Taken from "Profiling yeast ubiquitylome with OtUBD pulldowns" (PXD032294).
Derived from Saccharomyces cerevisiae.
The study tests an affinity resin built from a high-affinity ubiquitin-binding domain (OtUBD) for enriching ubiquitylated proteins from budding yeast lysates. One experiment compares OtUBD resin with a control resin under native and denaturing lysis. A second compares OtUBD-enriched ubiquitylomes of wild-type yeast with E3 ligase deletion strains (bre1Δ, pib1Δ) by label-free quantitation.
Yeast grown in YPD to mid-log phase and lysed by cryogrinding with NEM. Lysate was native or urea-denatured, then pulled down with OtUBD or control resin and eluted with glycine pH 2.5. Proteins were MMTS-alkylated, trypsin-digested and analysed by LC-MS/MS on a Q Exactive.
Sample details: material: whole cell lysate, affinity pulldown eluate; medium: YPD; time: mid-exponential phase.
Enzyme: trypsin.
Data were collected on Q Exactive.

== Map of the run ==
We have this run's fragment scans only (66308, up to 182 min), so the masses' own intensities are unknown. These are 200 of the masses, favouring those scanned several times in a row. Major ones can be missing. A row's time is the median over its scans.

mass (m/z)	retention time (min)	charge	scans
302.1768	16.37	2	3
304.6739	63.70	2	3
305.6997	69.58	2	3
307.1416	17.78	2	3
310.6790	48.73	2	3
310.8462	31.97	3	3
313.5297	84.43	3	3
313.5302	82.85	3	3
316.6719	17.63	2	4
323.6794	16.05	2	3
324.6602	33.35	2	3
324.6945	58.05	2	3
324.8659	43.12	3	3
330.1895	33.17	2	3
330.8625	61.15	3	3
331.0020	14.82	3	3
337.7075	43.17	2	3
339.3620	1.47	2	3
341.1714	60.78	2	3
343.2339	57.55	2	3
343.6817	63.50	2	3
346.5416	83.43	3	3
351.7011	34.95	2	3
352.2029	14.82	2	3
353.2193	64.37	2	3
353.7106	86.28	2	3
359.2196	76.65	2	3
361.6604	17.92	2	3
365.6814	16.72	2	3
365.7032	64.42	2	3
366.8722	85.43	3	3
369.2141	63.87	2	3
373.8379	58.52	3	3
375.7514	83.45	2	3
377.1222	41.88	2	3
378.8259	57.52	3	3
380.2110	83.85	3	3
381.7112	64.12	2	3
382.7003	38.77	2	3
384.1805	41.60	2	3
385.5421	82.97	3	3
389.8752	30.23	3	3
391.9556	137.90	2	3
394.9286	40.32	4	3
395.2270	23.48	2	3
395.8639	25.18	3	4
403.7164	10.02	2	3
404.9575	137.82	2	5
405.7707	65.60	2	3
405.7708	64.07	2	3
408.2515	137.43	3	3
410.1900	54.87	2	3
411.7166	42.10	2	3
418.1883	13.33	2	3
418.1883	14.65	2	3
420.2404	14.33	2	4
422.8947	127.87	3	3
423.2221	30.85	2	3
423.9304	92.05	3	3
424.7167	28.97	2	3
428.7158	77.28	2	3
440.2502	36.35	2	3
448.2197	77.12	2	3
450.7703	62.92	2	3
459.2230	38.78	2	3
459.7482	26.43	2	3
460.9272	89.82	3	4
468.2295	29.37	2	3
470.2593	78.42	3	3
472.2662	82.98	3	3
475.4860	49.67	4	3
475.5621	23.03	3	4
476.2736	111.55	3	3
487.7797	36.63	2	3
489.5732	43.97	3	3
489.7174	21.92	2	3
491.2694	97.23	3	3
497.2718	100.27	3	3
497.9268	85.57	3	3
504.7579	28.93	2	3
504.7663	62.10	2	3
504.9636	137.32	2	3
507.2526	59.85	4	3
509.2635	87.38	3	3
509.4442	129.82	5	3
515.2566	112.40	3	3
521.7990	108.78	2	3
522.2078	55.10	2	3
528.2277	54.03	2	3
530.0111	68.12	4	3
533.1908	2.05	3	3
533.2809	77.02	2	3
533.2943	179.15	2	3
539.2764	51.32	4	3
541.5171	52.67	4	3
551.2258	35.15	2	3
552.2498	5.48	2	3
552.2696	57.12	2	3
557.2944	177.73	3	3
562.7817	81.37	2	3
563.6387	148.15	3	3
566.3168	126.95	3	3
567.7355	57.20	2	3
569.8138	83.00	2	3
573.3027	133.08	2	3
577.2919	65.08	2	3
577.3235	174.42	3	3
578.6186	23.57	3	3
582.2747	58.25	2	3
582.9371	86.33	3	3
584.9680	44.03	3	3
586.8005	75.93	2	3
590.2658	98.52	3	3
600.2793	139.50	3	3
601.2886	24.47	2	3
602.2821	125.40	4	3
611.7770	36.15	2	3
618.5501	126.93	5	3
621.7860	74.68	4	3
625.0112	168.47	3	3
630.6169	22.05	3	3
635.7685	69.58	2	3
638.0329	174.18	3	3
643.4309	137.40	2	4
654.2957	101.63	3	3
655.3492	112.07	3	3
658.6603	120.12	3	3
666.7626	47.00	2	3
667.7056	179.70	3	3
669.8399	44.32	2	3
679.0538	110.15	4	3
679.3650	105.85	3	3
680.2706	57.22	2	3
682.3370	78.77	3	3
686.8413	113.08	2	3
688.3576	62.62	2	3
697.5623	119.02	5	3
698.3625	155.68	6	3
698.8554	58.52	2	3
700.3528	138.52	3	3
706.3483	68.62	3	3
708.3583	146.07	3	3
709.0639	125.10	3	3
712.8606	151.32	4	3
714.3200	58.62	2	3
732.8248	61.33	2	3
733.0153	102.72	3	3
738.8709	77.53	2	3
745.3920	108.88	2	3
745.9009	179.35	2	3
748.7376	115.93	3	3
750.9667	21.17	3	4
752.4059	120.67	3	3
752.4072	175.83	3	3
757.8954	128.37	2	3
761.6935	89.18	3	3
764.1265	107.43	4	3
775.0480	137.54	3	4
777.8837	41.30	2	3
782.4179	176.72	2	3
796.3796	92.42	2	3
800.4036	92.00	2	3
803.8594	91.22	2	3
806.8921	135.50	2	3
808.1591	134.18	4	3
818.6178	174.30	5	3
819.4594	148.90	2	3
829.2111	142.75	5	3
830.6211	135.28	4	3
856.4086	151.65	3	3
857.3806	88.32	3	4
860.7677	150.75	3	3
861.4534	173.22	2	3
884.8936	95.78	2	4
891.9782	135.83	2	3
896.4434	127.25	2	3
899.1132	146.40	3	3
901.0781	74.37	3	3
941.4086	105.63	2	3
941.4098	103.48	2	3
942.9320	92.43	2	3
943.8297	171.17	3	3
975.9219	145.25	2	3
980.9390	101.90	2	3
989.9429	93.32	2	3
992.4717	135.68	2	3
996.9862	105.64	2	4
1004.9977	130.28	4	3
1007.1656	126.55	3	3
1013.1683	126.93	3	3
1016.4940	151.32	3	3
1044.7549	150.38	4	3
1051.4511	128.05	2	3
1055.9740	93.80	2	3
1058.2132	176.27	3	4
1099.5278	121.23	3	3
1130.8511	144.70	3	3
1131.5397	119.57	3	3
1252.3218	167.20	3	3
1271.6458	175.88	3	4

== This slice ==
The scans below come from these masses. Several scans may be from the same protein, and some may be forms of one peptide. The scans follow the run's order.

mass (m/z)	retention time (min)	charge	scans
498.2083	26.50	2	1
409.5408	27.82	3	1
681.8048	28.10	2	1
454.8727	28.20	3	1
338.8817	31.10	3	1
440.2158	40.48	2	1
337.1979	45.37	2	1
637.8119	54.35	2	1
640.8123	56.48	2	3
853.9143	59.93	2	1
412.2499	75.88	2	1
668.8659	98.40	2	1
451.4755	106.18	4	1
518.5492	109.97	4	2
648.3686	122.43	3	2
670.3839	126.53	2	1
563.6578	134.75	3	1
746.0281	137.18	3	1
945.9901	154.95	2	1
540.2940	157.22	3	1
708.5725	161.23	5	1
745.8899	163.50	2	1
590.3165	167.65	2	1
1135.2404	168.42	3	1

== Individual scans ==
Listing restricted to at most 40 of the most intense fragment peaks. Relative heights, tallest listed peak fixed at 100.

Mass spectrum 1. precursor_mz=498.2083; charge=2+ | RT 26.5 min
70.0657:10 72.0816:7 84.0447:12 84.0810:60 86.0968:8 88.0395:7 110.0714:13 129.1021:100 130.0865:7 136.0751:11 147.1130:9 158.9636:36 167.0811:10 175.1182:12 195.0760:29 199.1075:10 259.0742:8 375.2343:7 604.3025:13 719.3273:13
Match: EM[Oxidation]DNDSLR (0.99)
Source protein: Protein MON2 (MON2, P48563)
Peak identities:
| m/z | ion |
|---|---|
| 84.0447 | Imm-E-H2O |
| 86.0968 | Imm-L/I |
| 88.0395 | Imm-D |
| 175.1182 | y1 |
| 259.0742 | b2-H2O |
| 375.2343 | y3 |
| 604.3025 | y5 |
| 719.3273 | y6 |

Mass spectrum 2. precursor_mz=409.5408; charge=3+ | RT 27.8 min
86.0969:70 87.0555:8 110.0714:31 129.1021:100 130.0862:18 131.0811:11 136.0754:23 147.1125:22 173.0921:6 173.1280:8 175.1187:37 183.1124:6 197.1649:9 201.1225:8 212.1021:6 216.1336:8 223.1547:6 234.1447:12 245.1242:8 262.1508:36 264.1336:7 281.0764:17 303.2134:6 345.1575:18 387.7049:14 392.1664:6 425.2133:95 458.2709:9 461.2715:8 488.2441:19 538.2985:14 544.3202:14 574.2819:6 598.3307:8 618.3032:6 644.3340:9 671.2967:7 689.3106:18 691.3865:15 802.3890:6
Match: SKKDDDIYSR (0.90)
Source protein: General negative regulator of transcription subunit 5 (NOT5, Q12514)
Peak identities:
| m/z | ion |
|---|---|
| 86.0969 | Imm-L/I |
| 136.0754 | Imm-Y |
| 175.1187 | y1 |
| 216.1336 | b2 |
| 245.1242 | y2-NH3 |
| 262.1508 | y2 |
| 345.1575 | b6^2 |
| 425.2133 | y3 |
| 538.2985 | y4 |
| 574.2819 | b5 |
| 671.2967 | b6-H2O |
| 689.3106 | b6 |
| 802.3890 | b7 |

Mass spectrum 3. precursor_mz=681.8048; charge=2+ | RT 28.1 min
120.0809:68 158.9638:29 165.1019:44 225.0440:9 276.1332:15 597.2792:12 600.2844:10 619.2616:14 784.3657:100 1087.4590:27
Match: FQSTDPSNSSHR (0.90)
Source protein: General negative regulator of transcription subunit 5 (NOT5, Q12514)
Peak identities:
| m/z | ion |
|---|---|
| 120.0809 | Imm-F |
| 276.1332 | b2 |
| 600.2844 | y5 |
| 784.3657 | y7 |
| 1087.4590 | y10 |

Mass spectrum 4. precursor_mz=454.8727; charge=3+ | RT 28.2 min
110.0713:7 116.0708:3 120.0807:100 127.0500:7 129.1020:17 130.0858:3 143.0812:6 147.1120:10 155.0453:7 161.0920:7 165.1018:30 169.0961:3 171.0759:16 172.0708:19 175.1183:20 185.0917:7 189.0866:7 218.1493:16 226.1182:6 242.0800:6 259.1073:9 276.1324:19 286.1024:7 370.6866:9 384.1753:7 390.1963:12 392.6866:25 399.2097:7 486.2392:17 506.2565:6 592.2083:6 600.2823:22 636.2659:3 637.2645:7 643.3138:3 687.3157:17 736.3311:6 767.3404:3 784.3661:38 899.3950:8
Same neutral mass as scan 3, at another charge and at about the same time. Shared peaks include that scan's b2, y5 and y7.
Match: FQSTDPSNSSHR (0.99)
Source protein: General negative regulator of transcription subunit 5 (NOT5, Q12514)
Peak identities:
| m/z | ion |
|---|---|
| 110.0713 | Imm-H |
| 120.0807 | Imm-F |
| 161.0920 | internal-ST-CO |
| 171.0759 | internal-ST-H2O |
| 175.1183 | y1 |
| 185.0917 | internal-PS |
| 189.0866 | internal-ST |
| 259.1073 | b2-NH3 |
| 276.1324 | b2 |
| 384.1753 | y7-NH3^2 |
| 392.6866 | y7^2 |
| 399.2097 | y3 |
| 486.2392 | y4 |
| 600.2823 | y5 |
| 687.3157 | y6 |
| 767.3404 | y7-NH3 |
| 784.3661 | y7 |
| 899.3950 | y8 |

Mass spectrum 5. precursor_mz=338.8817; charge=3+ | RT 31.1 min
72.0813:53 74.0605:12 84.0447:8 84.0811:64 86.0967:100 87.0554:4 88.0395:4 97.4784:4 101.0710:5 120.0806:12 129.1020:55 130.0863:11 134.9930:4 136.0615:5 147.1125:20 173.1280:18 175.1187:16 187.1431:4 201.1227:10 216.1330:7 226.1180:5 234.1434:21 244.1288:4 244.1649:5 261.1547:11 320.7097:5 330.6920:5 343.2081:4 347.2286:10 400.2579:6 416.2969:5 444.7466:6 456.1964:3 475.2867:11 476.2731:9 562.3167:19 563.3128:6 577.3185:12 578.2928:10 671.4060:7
Match: SKKPNILSK (0.99)
Source protein: Large ribosomal subunit protein uL1m (MRPL1, Q04599)
Peak identities:
| m/z | ion |
|---|---|
| 74.0605 | y1^2 |
| 84.0811 | Imm-K-NH3 |
| 86.0967 | Imm-L/I |
| 87.0554 | Imm-N |
| 129.1020 | y1-H2O |
| 130.0863 | y1-NH3 |
| 147.1125 | y1 |
| 216.1330 | b2 |
| 234.1434 | y2 |
| 347.2286 | y3 |
| 400.2579 | y7^2 |
| 671.4060 | y6 |

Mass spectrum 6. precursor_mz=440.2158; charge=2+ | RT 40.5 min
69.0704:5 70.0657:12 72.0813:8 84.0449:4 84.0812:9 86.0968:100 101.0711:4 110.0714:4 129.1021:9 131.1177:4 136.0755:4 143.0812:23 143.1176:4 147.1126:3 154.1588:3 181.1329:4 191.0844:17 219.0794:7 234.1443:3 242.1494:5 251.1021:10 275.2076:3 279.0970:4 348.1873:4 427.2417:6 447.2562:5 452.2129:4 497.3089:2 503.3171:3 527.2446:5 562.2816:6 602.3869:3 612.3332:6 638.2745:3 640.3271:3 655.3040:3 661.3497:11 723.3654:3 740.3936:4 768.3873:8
Match: SMVDVNSK (0.99)
Source protein: EH domain-containing and endocytosis protein 1 (EDE1, P34216)
Peak identities:
| m/z | ion |
|---|---|
| 72.0813 | Imm-V |
| 84.0812 | Imm-K-NH3 |
| 129.1021 | y1-H2O |
| 147.1126 | y1 |
| 191.0844 | a2 |
| 219.0794 | b2 |
| 234.1443 | y2 |
| 348.1873 | y3 |
| 447.2562 | y4 |
| 562.2816 | y5 |
| 661.3497 | y6 |

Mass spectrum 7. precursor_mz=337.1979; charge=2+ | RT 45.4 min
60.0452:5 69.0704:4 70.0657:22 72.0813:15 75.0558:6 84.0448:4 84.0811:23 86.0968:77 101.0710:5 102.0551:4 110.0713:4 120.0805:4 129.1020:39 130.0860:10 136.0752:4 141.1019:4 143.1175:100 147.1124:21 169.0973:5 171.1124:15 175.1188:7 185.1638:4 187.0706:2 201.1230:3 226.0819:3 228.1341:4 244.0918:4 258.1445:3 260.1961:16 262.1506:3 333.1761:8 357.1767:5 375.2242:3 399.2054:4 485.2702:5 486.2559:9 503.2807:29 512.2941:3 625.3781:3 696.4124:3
Match: GIGLGEK (0.85)
Source protein: GTP cyclohydrolase-2 (RIB1, P38066)
Peak identities:
| m/z | ion |
|---|---|
| 84.0448 | Imm-E-H2O |
| 84.0811 | Imm-K-NH3 |
| 86.0968 | Imm-L/I |
| 102.0551 | Imm-E |
| 129.1020 | y1-H2O |
| 130.0860 | y1-NH3 |
| 143.1175 | a2 |
| 147.1124 | y1 |
| 171.1124 | b2 |
| 187.0706 | internal-GE |
| 228.1341 | b3 |
| 258.1445 | y2-H2O |
| 333.1761 | y3 |
| 357.1767 | internal-GLGE |
| 485.2702 | y5-H2O |
| 486.2559 | y5-NH3 |
| 503.2807 | y5 |

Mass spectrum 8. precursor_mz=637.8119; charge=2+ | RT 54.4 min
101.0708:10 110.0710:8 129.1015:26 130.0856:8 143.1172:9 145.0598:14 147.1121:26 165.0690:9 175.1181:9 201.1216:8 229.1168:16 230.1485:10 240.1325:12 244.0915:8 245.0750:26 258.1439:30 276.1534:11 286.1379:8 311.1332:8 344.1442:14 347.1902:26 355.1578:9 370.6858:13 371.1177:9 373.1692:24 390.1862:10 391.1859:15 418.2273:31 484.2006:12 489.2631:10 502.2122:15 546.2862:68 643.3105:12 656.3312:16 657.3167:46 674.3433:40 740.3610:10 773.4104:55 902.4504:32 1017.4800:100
Match: SGIDEVQGAAAEK (0.99)
Source protein: FAD-linked sulfhydryl oxidase ERV2 (ERV2, Q12284)
Peak identities:
| m/z | ion |
|---|---|
| 101.0708 | Imm-Q |
| 129.1015 | y1-H2O |
| 130.0856 | y1-NH3 |
| 145.0598 | b2 |
| 147.1121 | y1 |
| 201.1216 | internal-ID-CO |
| 229.1168 | internal-ID |
| 230.1485 | a3 |
| 240.1325 | b3-H2O |
| 245.0750 | internal-DE |
| 258.1439 | b3 |
| 276.1534 | y2 |
| 286.1379 | internal-GID |
| 344.1442 | internal-DEV |
| 347.1902 | y3 |
| 355.1578 | b4-H2O |
| 373.1692 | b4 |
| 418.2273 | y4 |
| 484.2006 | b5-H2O |
| 489.2631 | y5 |
| 502.2122 | b5 |
| 546.2862 | y6 |
| 656.3312 | y7-H2O |
| 657.3167 | y7-NH3 |
| 674.3433 | y7 |
| 773.4104 | y8 |
| 902.4504 | y9 |
| 1017.4800 | y10 |

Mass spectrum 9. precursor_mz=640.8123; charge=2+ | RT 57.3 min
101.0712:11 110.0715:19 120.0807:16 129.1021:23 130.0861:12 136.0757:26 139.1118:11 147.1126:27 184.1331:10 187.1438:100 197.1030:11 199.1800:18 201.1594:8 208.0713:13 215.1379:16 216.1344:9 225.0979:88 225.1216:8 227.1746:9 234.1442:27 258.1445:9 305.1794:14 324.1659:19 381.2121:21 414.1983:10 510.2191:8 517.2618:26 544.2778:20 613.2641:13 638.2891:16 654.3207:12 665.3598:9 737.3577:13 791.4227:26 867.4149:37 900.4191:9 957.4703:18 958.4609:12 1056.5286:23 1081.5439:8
Match: SHVDQAVYFSK (0.90)
Source protein: Nucleoporin NUP133 (NUP133, P36161)
Peak identities:
| m/z | ion |
|---|---|
| 101.0712 | Imm-Q |
| 110.0715 | Imm-H |
| 120.0807 | Imm-F |
| 129.1021 | y1-H2O |
| 130.0861 | y1-NH3 |
| 136.0757 | Imm-Y |
| 147.1126 | y1 |
| 197.1030 | a2 |
| 216.1344 | y2-H2O |
| 225.0979 | b2 |
| 234.1442 | y2 |
| 324.1659 | b3 |
| 381.2121 | y3 |
| 414.1983 | internal-VDQA |
| 544.2778 | y4 |
| 638.2891 | b6 |
| 737.3577 | b7 |
| 900.4191 | b8 |
| 957.4703 | y8 |
| 1056.5286 | y9 |

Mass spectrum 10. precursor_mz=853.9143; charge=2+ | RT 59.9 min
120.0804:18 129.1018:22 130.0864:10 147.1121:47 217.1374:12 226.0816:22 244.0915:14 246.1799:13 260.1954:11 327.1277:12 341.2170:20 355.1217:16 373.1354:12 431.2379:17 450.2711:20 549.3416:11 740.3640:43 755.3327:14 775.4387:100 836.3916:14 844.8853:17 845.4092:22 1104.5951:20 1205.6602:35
Match: ENEETNSKPEVGFVK (0.99)
Source protein: Nucleoporin NUP133 (NUP133, P36161)
Peak identities:
| m/z | ion |
|---|---|
| 120.0804 | Imm-F |
| 129.1018 | y1-H2O |
| 130.0864 | y1-NH3 |
| 147.1121 | y1 |
| 226.0816 | b2-H2O |
| 244.0915 | b2 |
| 246.1799 | y2 |
| 355.1217 | b3-H2O |
| 373.1354 | b3 |
| 450.2711 | y4 |
| 549.3416 | y5 |
| 775.4387 | y7 |
| 845.4092 | p-NH3^2 |
| 1104.5951 | y10 |
| 1205.6602 | y11 |

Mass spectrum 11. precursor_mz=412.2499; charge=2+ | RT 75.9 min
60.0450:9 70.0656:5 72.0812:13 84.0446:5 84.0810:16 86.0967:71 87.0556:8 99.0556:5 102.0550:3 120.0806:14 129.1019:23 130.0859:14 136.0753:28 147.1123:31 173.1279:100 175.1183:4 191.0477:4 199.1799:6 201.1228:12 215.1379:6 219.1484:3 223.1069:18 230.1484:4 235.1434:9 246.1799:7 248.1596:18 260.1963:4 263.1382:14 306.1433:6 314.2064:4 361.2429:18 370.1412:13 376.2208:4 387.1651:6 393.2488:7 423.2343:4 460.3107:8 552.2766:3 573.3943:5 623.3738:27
Match: SLYVLTK (0.99)
Source protein: Nucleoporin NUP133 (NUP133, P36161)
Peak identities:
| m/z | ion |
|---|---|
| 60.0450 | a1 |
| 72.0812 | Imm-V |
| 84.0810 | Imm-K-NH3 |
| 86.0967 | Imm-L/I |
| 129.1019 | y1-H2O |
| 130.0859 | y1-NH3 |
| 136.0753 | Imm-Y |
| 147.1123 | y1 |
| 173.1279 | a2 |
| 201.1228 | b2 |
| 215.1379 | internal-LT |
| 230.1484 | y2-H2O |
| 235.1434 | internal-YV-CO |
| 248.1596 | y2 |
| 263.1382 | internal-YV |
| 314.2064 | internal-VLT |
| 361.2429 | y3 |
| 376.2208 | internal-LYV |
| 460.3107 | y4 |
| 623.3738 | y5 |

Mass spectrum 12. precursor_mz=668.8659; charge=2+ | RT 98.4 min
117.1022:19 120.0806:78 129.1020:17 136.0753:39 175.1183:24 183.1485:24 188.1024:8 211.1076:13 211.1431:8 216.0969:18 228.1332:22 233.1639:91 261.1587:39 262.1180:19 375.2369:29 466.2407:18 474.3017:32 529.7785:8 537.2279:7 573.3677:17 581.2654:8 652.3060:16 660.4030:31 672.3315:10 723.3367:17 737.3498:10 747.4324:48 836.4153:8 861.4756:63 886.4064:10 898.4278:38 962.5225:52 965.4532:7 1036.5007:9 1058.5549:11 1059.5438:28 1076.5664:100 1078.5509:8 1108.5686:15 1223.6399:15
Match: IFNTNSSVVSLR (0.99)
Source protein: Nucleoporin NUP133 (NUP133, P36161)
Peak identities:
| m/z | ion |
|---|---|
| 120.0806 | Imm-F |
| 175.1183 | y1 |
| 188.1024 | internal-NT-CO |
| 216.0969 | internal-NT |
| 233.1639 | a2 |
| 261.1587 | b2 |
| 262.1180 | internal-FN |
| 375.2369 | y3 |
| 474.3017 | y4 |
| 529.7785 | y10-H2O^2 |
| 573.3677 | y5 |
| 660.4030 | y6 |
| 747.4324 | y7 |
| 861.4756 | y8 |
| 962.5225 | y9 |
| 1058.5549 | y10-H2O |
| 1059.5438 | y10-NH3 |
| 1076.5664 | y10 |
| 1223.6399 | y11 |

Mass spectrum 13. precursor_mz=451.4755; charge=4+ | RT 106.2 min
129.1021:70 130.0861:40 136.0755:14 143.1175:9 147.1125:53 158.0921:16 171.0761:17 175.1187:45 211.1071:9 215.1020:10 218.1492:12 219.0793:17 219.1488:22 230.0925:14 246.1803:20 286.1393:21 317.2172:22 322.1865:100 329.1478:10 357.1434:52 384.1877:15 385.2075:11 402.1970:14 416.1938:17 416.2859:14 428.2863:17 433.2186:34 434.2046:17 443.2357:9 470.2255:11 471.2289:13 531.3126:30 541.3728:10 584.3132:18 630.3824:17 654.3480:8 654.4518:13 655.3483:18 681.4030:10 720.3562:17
Match: KGESLSEC[Methylthio]ELHLNVAK (0.90)
Source protein: Nucleoporin NUP133 (NUP133, P36161)
Peak identities:
| m/z | ion |
|---|---|
| 129.1021 | y1-H2O |
| 130.0861 | y1-NH3 |
| 147.1125 | y1 |
| 218.1492 | y2 |
| 317.2172 | y3 |
| 384.1877 | b4-H2O |
| 402.1970 | b4 |
| 681.4030 | y6 |
Probable second peptide in the scan: FVKPC[Methylthio]VVDVAVK (3+), giving y2 246.1803, y4 416.2859, y5 531.3126, y6 630.3824, b6 720.3562

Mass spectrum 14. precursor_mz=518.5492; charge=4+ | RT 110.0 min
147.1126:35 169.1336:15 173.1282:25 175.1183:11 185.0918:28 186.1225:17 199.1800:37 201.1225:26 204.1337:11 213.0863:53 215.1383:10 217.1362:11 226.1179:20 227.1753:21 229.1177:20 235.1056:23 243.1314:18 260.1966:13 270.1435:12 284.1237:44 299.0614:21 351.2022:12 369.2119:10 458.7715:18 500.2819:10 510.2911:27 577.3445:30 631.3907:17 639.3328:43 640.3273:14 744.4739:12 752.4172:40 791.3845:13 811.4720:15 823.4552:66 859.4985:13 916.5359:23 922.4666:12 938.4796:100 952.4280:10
Match: LSSLLVEKDNLDINTLRK (0.90)
Source protein: Nucleoporin NUP133 (NUP133, P36161)
Peak identities:
| m/z | ion |
|---|---|
| 147.1126 | y1 |
| 173.1282 | a2 |
| 201.1225 | b2 |
| 270.1435 | b3-H2O |
| 631.3907 | y5 |
| 744.4739 | y6 |
| 859.4985 | y7 |

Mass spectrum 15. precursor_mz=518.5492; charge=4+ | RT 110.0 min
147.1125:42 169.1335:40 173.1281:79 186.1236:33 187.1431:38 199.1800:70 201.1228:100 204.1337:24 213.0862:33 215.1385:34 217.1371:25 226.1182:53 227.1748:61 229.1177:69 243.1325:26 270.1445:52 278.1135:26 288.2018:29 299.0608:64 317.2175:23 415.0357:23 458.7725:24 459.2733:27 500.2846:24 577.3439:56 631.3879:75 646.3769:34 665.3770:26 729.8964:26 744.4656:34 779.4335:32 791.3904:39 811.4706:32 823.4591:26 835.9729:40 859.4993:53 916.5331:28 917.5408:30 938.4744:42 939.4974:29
Same precursor as scan 14 and at about the same time. Recurring here: scan 14's b2, y1, y5, y6 and y7.
Match: LSSLLVEKDNLDINTLRK (0.99)
Source protein: Nucleoporin NUP133 (NUP133, P36161)
Peak identities:
| m/z | ion |
|---|---|
| 147.1125 | y1 |
| 173.1281 | a2 |
| 201.1228 | b2 |
| 270.1445 | b3-H2O |
| 631.3879 | y5 |
| 665.3770 | y11^2 |
| 729.8964 | y12^2 |
| 744.4656 | y6 |
| 779.4335 | y13^2 |
| 835.9729 | y14^2 |
| 859.4993 | y7 |

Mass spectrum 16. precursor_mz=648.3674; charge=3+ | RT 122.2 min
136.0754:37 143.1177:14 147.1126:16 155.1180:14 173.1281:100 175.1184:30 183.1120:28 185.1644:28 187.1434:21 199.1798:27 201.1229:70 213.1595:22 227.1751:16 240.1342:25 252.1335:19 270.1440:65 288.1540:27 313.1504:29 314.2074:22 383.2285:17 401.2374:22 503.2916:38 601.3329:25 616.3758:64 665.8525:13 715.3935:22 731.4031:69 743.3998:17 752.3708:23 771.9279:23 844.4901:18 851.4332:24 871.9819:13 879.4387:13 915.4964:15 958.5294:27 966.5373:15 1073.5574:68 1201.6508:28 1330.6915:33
Relative to scan 14, this peptide measures about 128.09 Da lighter. Recurring here: that scan's b2. Moved by the same mass: scan 14's y5 to 503.2916 (y4 here), y6 to 616.3758 (y5 here), y7 to 731.4031 (y6 here).
Match: LSSLLVEKDNLDINTLR (0.99)
Source protein: Nucleoporin NUP133 (NUP133, P36161)
Peak identities:
| m/z | ion |
|---|---|
| 173.1281 | a2 |
| 175.1184 | y1 |
| 183.1120 | b2-H2O |
| 185.1644 | internal-LV-CO |
| 199.1798 | internal-LL-CO |
| 201.1229 | b2 |
| 213.1595 | internal-LV |
| 227.1751 | internal-LL |
| 270.1440 | b3-H2O |
| 288.1540 | b3 |
| 314.2074 | internal-SLL |
| 383.2285 | b4-H2O |
| 401.2374 | b4 |
| 503.2916 | y4 |
| 601.3329 | y10^2 |
| 616.3758 | y5 |
| 665.8525 | y11^2 |
| 715.3935 | y12^2 |
| 731.4031 | y6 |
| 771.9279 | y13^2 |
| 844.4901 | y7 |
| 871.9819 | y15^2 |
| 915.4964 | y16^2 |
| 958.5294 | y8 |
| 1073.5574 | y9 |
| 1201.6508 | y10 |
| 1330.6915 | y11 |

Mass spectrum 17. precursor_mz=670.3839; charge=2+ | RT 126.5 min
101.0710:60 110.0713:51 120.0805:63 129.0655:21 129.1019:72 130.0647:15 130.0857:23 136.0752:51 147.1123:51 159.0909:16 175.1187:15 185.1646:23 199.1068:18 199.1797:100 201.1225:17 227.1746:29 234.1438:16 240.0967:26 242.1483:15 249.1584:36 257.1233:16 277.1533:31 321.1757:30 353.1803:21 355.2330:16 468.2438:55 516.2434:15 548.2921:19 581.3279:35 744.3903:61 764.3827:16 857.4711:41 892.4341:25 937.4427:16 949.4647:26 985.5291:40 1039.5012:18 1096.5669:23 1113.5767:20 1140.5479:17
Match: LIQQIYIFSSK (0.99)
Source protein: Chromatin structure-remodeling complex subunit RSC4 (RSC4, Q02206)
Peak identities:
| m/z | ion |
|---|---|
| 101.0710 | Imm-Q |
| 120.0805 | Imm-F |
| 129.1019 | y1-H2O |
| 130.0857 | y1-NH3 |
| 136.0752 | Imm-Y |
| 147.1123 | y1 |
| 199.1797 | a2 |
| 227.1746 | b2 |
| 234.1438 | y2 |
| 242.1483 | internal-IQ |
| 249.1584 | internal-IY-CO |
| 257.1233 | internal-QQ |
| 277.1533 | internal-IY |
| 321.1757 | y3 |
| 355.2330 | b3 |
| 468.2438 | y4 |
| 548.2921 | y9-H2O^2 |
| 581.3279 | y5 |
| 744.3903 | y6 |
| 857.4711 | y7 |
| 985.5291 | y8 |
| 1096.5669 | y9-NH3 |

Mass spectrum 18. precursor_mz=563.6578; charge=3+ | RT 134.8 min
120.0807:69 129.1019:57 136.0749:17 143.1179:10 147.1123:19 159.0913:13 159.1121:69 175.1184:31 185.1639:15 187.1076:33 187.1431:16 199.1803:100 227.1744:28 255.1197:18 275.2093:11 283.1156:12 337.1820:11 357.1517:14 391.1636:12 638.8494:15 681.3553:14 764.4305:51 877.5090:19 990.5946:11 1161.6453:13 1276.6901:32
Match: LLSVDGNLLNFEVKK (0.99)
Source protein: Nucleoporin NUP133 (NUP133, P36161)
Peak identities:
| m/z | ion |
|---|---|
| 120.0807 | Imm-F |
| 129.1019 | y1-H2O |
| 147.1123 | y1 |
| 159.1121 | internal-SV-CO |
| 187.1076 | internal-SV |
| 199.1803 | a2 |
| 227.1744 | b2 |
| 275.2093 | y2 |
| 638.8494 | y11^2 |
| 681.3553 | b7-H2O |
| 764.4305 | y6 |
| 877.5090 | y7 |
| 990.5946 | y8 |
| 1161.6453 | y10 |
| 1276.6901 | y11 |

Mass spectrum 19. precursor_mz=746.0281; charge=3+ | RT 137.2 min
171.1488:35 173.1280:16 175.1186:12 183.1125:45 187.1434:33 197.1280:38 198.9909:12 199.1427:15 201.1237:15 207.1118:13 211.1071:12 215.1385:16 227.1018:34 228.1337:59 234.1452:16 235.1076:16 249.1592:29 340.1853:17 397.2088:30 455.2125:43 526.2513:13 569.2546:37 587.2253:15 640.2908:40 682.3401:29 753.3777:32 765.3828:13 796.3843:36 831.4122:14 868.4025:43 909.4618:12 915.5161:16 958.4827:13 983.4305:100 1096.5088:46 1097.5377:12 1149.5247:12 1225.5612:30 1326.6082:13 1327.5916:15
Match: INPELDNLTEIDDLNEYSK isolated at M+1 (0.99)
Source protein: Protein MON2 (MON2, P48563)
Peak identities:
| m/z | ion |
|---|---|
| 187.1434 | internal-LT-CO |
| 197.1280 | internal-LT-H2O |
| 211.1071 | b2-NH3 |
| 215.1385 | internal-LT |
| 227.1018 | internal-PE |
| 228.1337 | b2 |
| 234.1452 | y2 |
| 340.1853 | internal-PEL |
| 397.2088 | y3 |
| 455.2125 | internal-PELD |
| 526.2513 | y4 |
| 569.2546 | internal-PELDN |
| 640.2908 | y5 |
| 682.3401 | b6 |
| 753.3777 | y6 |
| 796.3843 | b7 |
| 868.4025 | y7 |
| 909.4618 | b8 |
| 983.4305 | y8 |
| 1096.5088 | y9 |
| 1225.5612 | y10 |
| 1326.6082 | y11 |

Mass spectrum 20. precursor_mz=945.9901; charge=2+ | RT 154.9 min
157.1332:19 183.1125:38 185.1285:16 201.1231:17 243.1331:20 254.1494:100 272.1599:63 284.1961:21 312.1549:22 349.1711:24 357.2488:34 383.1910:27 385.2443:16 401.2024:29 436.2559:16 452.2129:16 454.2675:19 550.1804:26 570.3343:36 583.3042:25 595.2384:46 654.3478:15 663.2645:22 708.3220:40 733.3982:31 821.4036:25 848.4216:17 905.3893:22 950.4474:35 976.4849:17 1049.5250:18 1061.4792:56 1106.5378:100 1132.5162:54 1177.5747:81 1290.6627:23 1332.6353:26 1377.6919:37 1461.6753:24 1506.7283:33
Match: unknown

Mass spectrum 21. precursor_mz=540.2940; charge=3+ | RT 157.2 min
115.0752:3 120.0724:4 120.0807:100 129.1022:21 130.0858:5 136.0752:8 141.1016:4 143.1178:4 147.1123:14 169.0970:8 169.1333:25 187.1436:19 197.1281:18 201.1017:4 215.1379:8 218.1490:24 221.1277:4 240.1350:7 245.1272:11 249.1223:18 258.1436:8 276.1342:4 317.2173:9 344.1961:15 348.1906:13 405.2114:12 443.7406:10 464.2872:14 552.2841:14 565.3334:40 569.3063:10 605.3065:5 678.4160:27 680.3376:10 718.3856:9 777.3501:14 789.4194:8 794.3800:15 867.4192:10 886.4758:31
Match: KEFFQNFLTFVAK (0.99)
Source protein: Nucleoporin NUP133 (NUP133, P36161)
Peak identities:
| m/z | ion |
|---|---|
| 120.0807 | Imm-F |
| 129.1022 | y1-H2O |
| 130.0858 | y1-NH3 |
| 147.1123 | y1 |
| 187.1436 | internal-LT-CO |
| 197.1281 | internal-LT-H2O |
| 215.1379 | internal-LT |
| 218.1490 | y2 |
| 221.1277 | internal-TF-CO |
| 240.1350 | b2-H2O |
| 249.1223 | internal-TF |
| 258.1436 | b2 |
| 276.1342 | internal-FQ |
| 317.2173 | y3 |
| 348.1906 | internal-TFV |
| 405.2114 | b3 |
| 464.2872 | y4 |
| 552.2841 | b4 |
| 565.3334 | y5 |
| 678.4160 | y6 |
| 680.3376 | b5 |
| 777.3501 | b6-NH3 |
| 794.3800 | b6 |

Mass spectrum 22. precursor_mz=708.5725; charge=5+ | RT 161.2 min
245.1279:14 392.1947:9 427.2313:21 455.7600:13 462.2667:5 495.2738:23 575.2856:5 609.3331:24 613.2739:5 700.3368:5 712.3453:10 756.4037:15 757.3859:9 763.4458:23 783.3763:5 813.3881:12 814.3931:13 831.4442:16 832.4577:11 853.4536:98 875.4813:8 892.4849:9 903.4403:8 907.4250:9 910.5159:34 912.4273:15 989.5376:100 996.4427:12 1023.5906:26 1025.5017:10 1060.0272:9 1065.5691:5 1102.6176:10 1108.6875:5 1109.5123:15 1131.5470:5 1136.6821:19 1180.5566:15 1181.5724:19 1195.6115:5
Match: KQQFDAIFDSLDKQHAGSLSSAVLVPFFLSSR (0.60)
Source protein: EH domain-containing and endocytosis protein 1 (EDE1, P34216), if the peptide is right
Peak identities:
| m/z | ion |
|---|---|
| 245.1279 | y2-NH3 |
| 392.1947 | internal-PFF |
| 427.2313 | y7^2 |
| 462.2667 | y4 |
| 609.3331 | y5 |
| 700.3368 | b6-H2O |
| 756.4037 | y6 |
| 831.4442 | b7 |
| 853.4536 | y7 |
| 1180.5566 | b10 |
Probable second peptide in the scan: HLNM[Oxidation]TVAELFLDIHAIYEEQQGSR (4+), giving y5 575.2856, b5 613.2739, b6 712.3453, b7 783.3763, b8 912.4273, y8 996.4427, b9 1025.5017

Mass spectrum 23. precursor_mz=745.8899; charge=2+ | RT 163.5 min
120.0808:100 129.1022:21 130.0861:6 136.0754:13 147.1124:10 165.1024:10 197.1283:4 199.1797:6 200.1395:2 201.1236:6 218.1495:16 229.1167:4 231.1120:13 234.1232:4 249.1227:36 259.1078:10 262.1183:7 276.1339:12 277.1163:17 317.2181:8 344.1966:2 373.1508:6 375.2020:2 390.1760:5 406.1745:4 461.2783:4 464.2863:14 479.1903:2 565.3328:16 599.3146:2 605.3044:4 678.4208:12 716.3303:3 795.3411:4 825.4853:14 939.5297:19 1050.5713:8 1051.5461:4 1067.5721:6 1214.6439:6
Against scan 21, the neutral mass is about 128.09 Da lighter. Recurring here: scan 21's y1, y2, y3, y4, y5 and y6. Shifted by that mass: that scan's b3 to 277.1163 (b2 here).
Match: EFFQNFLTFVAK (0.99)
Source protein: Nucleoporin NUP133 (NUP133, P36161)
Peak identities:
| m/z | ion |
|---|---|
| 120.0808 | Imm-F |
| 129.1022 | y1-H2O |
| 130.0861 | y1-NH3 |
| 147.1124 | y1 |
| 200.1395 | y2-H2O |
| 201.1236 | y2-NH3 |
| 218.1495 | y2 |
| 234.1232 | internal-NF-CO |
| 249.1227 | a2 |
| 259.1078 | b2-H2O |
| 262.1183 | internal-NF |
| 276.1339 | internal-FQ |
| 277.1163 | b2 |
| 317.2181 | y3 |
| 375.2020 | internal-NFL |
| 390.1760 | internal-FQN |
| 406.1745 | b3-H2O |
| 461.2783 | internal-LTFV |
| 464.2863 | y4 |
| 565.3328 | y5 |
| 599.3146 | y10-NH3^2 |
| 678.4208 | y6 |
| 795.3411 | b6-H2O |
| 825.4853 | y7 |
| 939.5297 | y8 |
| 1214.6439 | y10 |

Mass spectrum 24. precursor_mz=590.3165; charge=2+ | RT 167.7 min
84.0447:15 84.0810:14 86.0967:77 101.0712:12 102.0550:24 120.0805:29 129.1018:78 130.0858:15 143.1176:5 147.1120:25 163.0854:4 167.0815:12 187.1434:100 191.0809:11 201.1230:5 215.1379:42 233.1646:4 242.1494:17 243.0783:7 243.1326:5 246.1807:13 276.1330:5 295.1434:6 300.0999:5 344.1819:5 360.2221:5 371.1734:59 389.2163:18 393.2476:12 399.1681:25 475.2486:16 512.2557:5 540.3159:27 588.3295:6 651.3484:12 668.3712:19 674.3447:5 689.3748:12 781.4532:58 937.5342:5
Match: [Gln->pyro-Glu]-QMGVLQFFVK (0.99)
Source protein: Nucleoporin NUP133 (NUP133, P36161)
Peak identities:
| m/z | ion |
|---|---|
| 84.0447 | a1 |
| 84.0810 | Imm-K-NH3 |
| 86.0967 | Imm-L/I |
| 101.0712 | Imm-Q |
| 120.0805 | Imm-F |
| 129.1018 | y1-H2O |
| 130.0858 | y1-NH3 |
| 147.1120 | y1 |
| 242.1494 | internal-LQ |
| 243.0783 | b2 |
| 246.1807 | y2 |
| 276.1330 | internal-QF |
| 295.1434 | internal-FF |
| 300.0999 | b3 |
| 371.1734 | a4 |
| 389.2163 | internal-LQF |
| 393.2476 | y3 |
| 399.1681 | b4 |
| 512.2557 | b5 |
| 540.3159 | y4 |
| 651.3484 | y5-NH3 |
| 668.3712 | y5 |
| 781.4532 | y6 |

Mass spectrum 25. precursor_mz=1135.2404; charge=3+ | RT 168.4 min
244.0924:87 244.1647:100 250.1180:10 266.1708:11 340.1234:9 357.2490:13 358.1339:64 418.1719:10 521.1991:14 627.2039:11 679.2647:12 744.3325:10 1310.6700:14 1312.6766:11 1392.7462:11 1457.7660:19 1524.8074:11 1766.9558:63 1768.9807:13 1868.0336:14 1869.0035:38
Match: NENYGTITSANEQITPVIFHNLIMDMVLPK isolated at M+1 (0.85)
Source protein: Vacuolar v-SNARE NYV1 (NYV1, Q12255)
Peak identities:
| m/z | ion |
|---|---|
| 244.0924 | b2 |
| 244.1647 | y2 |
| 340.1234 | b3-H2O |
| 357.2490 | y3 |
| 358.1339 | b3 |
| 521.1991 | b4 |
| 679.2647 | b6 |
| 1310.6700 | y11 |
| 1457.7660 | y12 |
| 1766.9558 | y15 |
| 1868.0336 | y16 |

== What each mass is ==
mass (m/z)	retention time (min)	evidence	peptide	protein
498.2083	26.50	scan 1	EM[Oxidation]DNDSLR	MON2
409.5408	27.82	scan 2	SKKDDDIYSR	NOT5
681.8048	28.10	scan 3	FQSTDPSNSSHR	NOT5
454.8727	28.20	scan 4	FQSTDPSNSSHR	NOT5
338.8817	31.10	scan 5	SKKPNILSK	MRPL1
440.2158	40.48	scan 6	SMVDVNSK	EDE1
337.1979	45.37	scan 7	GIGLGEK	RIB1
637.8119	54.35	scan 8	SGIDEVQGAAAEK	ERV2
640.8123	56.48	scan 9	SHVDQAVYFSK	NUP133
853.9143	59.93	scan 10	ENEETNSKPEVGFVK	NUP133
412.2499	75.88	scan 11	SLYVLTK	NUP133
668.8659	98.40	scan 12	IFNTNSSVVSLR	NUP133
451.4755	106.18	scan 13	KGESLSEC[Methylthio]ELHLNVAK	NUP133
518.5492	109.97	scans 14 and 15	LSSLLVEKDNLDINTLRK	NUP133
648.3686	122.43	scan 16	LSSLLVEKDNLDINTLR	NUP133
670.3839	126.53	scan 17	LIQQIYIFSSK	RSC4
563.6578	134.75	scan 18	LLSVDGNLLNFEVKK	NUP133
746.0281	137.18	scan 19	INPELDNLTEIDDLNEYSK isolated at M+1	MON2
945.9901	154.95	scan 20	unknown	-
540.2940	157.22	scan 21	KEFFQNFLTFVAK	NUP133
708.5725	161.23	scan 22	KQQFDAIFDSLDKQHAGSLSSAVLVPFFLSSR (uncertain)	EDE1, if the peptide is right
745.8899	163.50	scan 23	EFFQNFLTFVAK	NUP133
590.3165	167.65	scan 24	[Gln->pyro-Glu]-QMGVLQFFVK	NUP133
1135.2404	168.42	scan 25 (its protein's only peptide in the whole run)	NENYGTITSANEQITPVIFHNLIMDMVLPK isolated at M+1	NYV1 (rests on one peptide)

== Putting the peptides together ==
- Scans 1 and 19: 2 peptides of Protein MON2 (MON2, P48563). These scans cover residues 780-787 and 1415-1433 of its 1636 residues.
- Scans 2, 3 and 4: 2 peptides of General negative regulator of transcription subunit 5 (NOT5, Q12514). These scans cover residues 31-42 and 453-462 of its 560 residues.
- Scans 9, 10, 11, 12, 13, 14, 15, 16, 18, 21, 23 and 24: 11 peptides of Nucleoporin NUP133 (NUP133, P36161). These scans cover residues 260-271, 464-506, 561-573, 913-946 and 1021-1035 of its 1157 residues.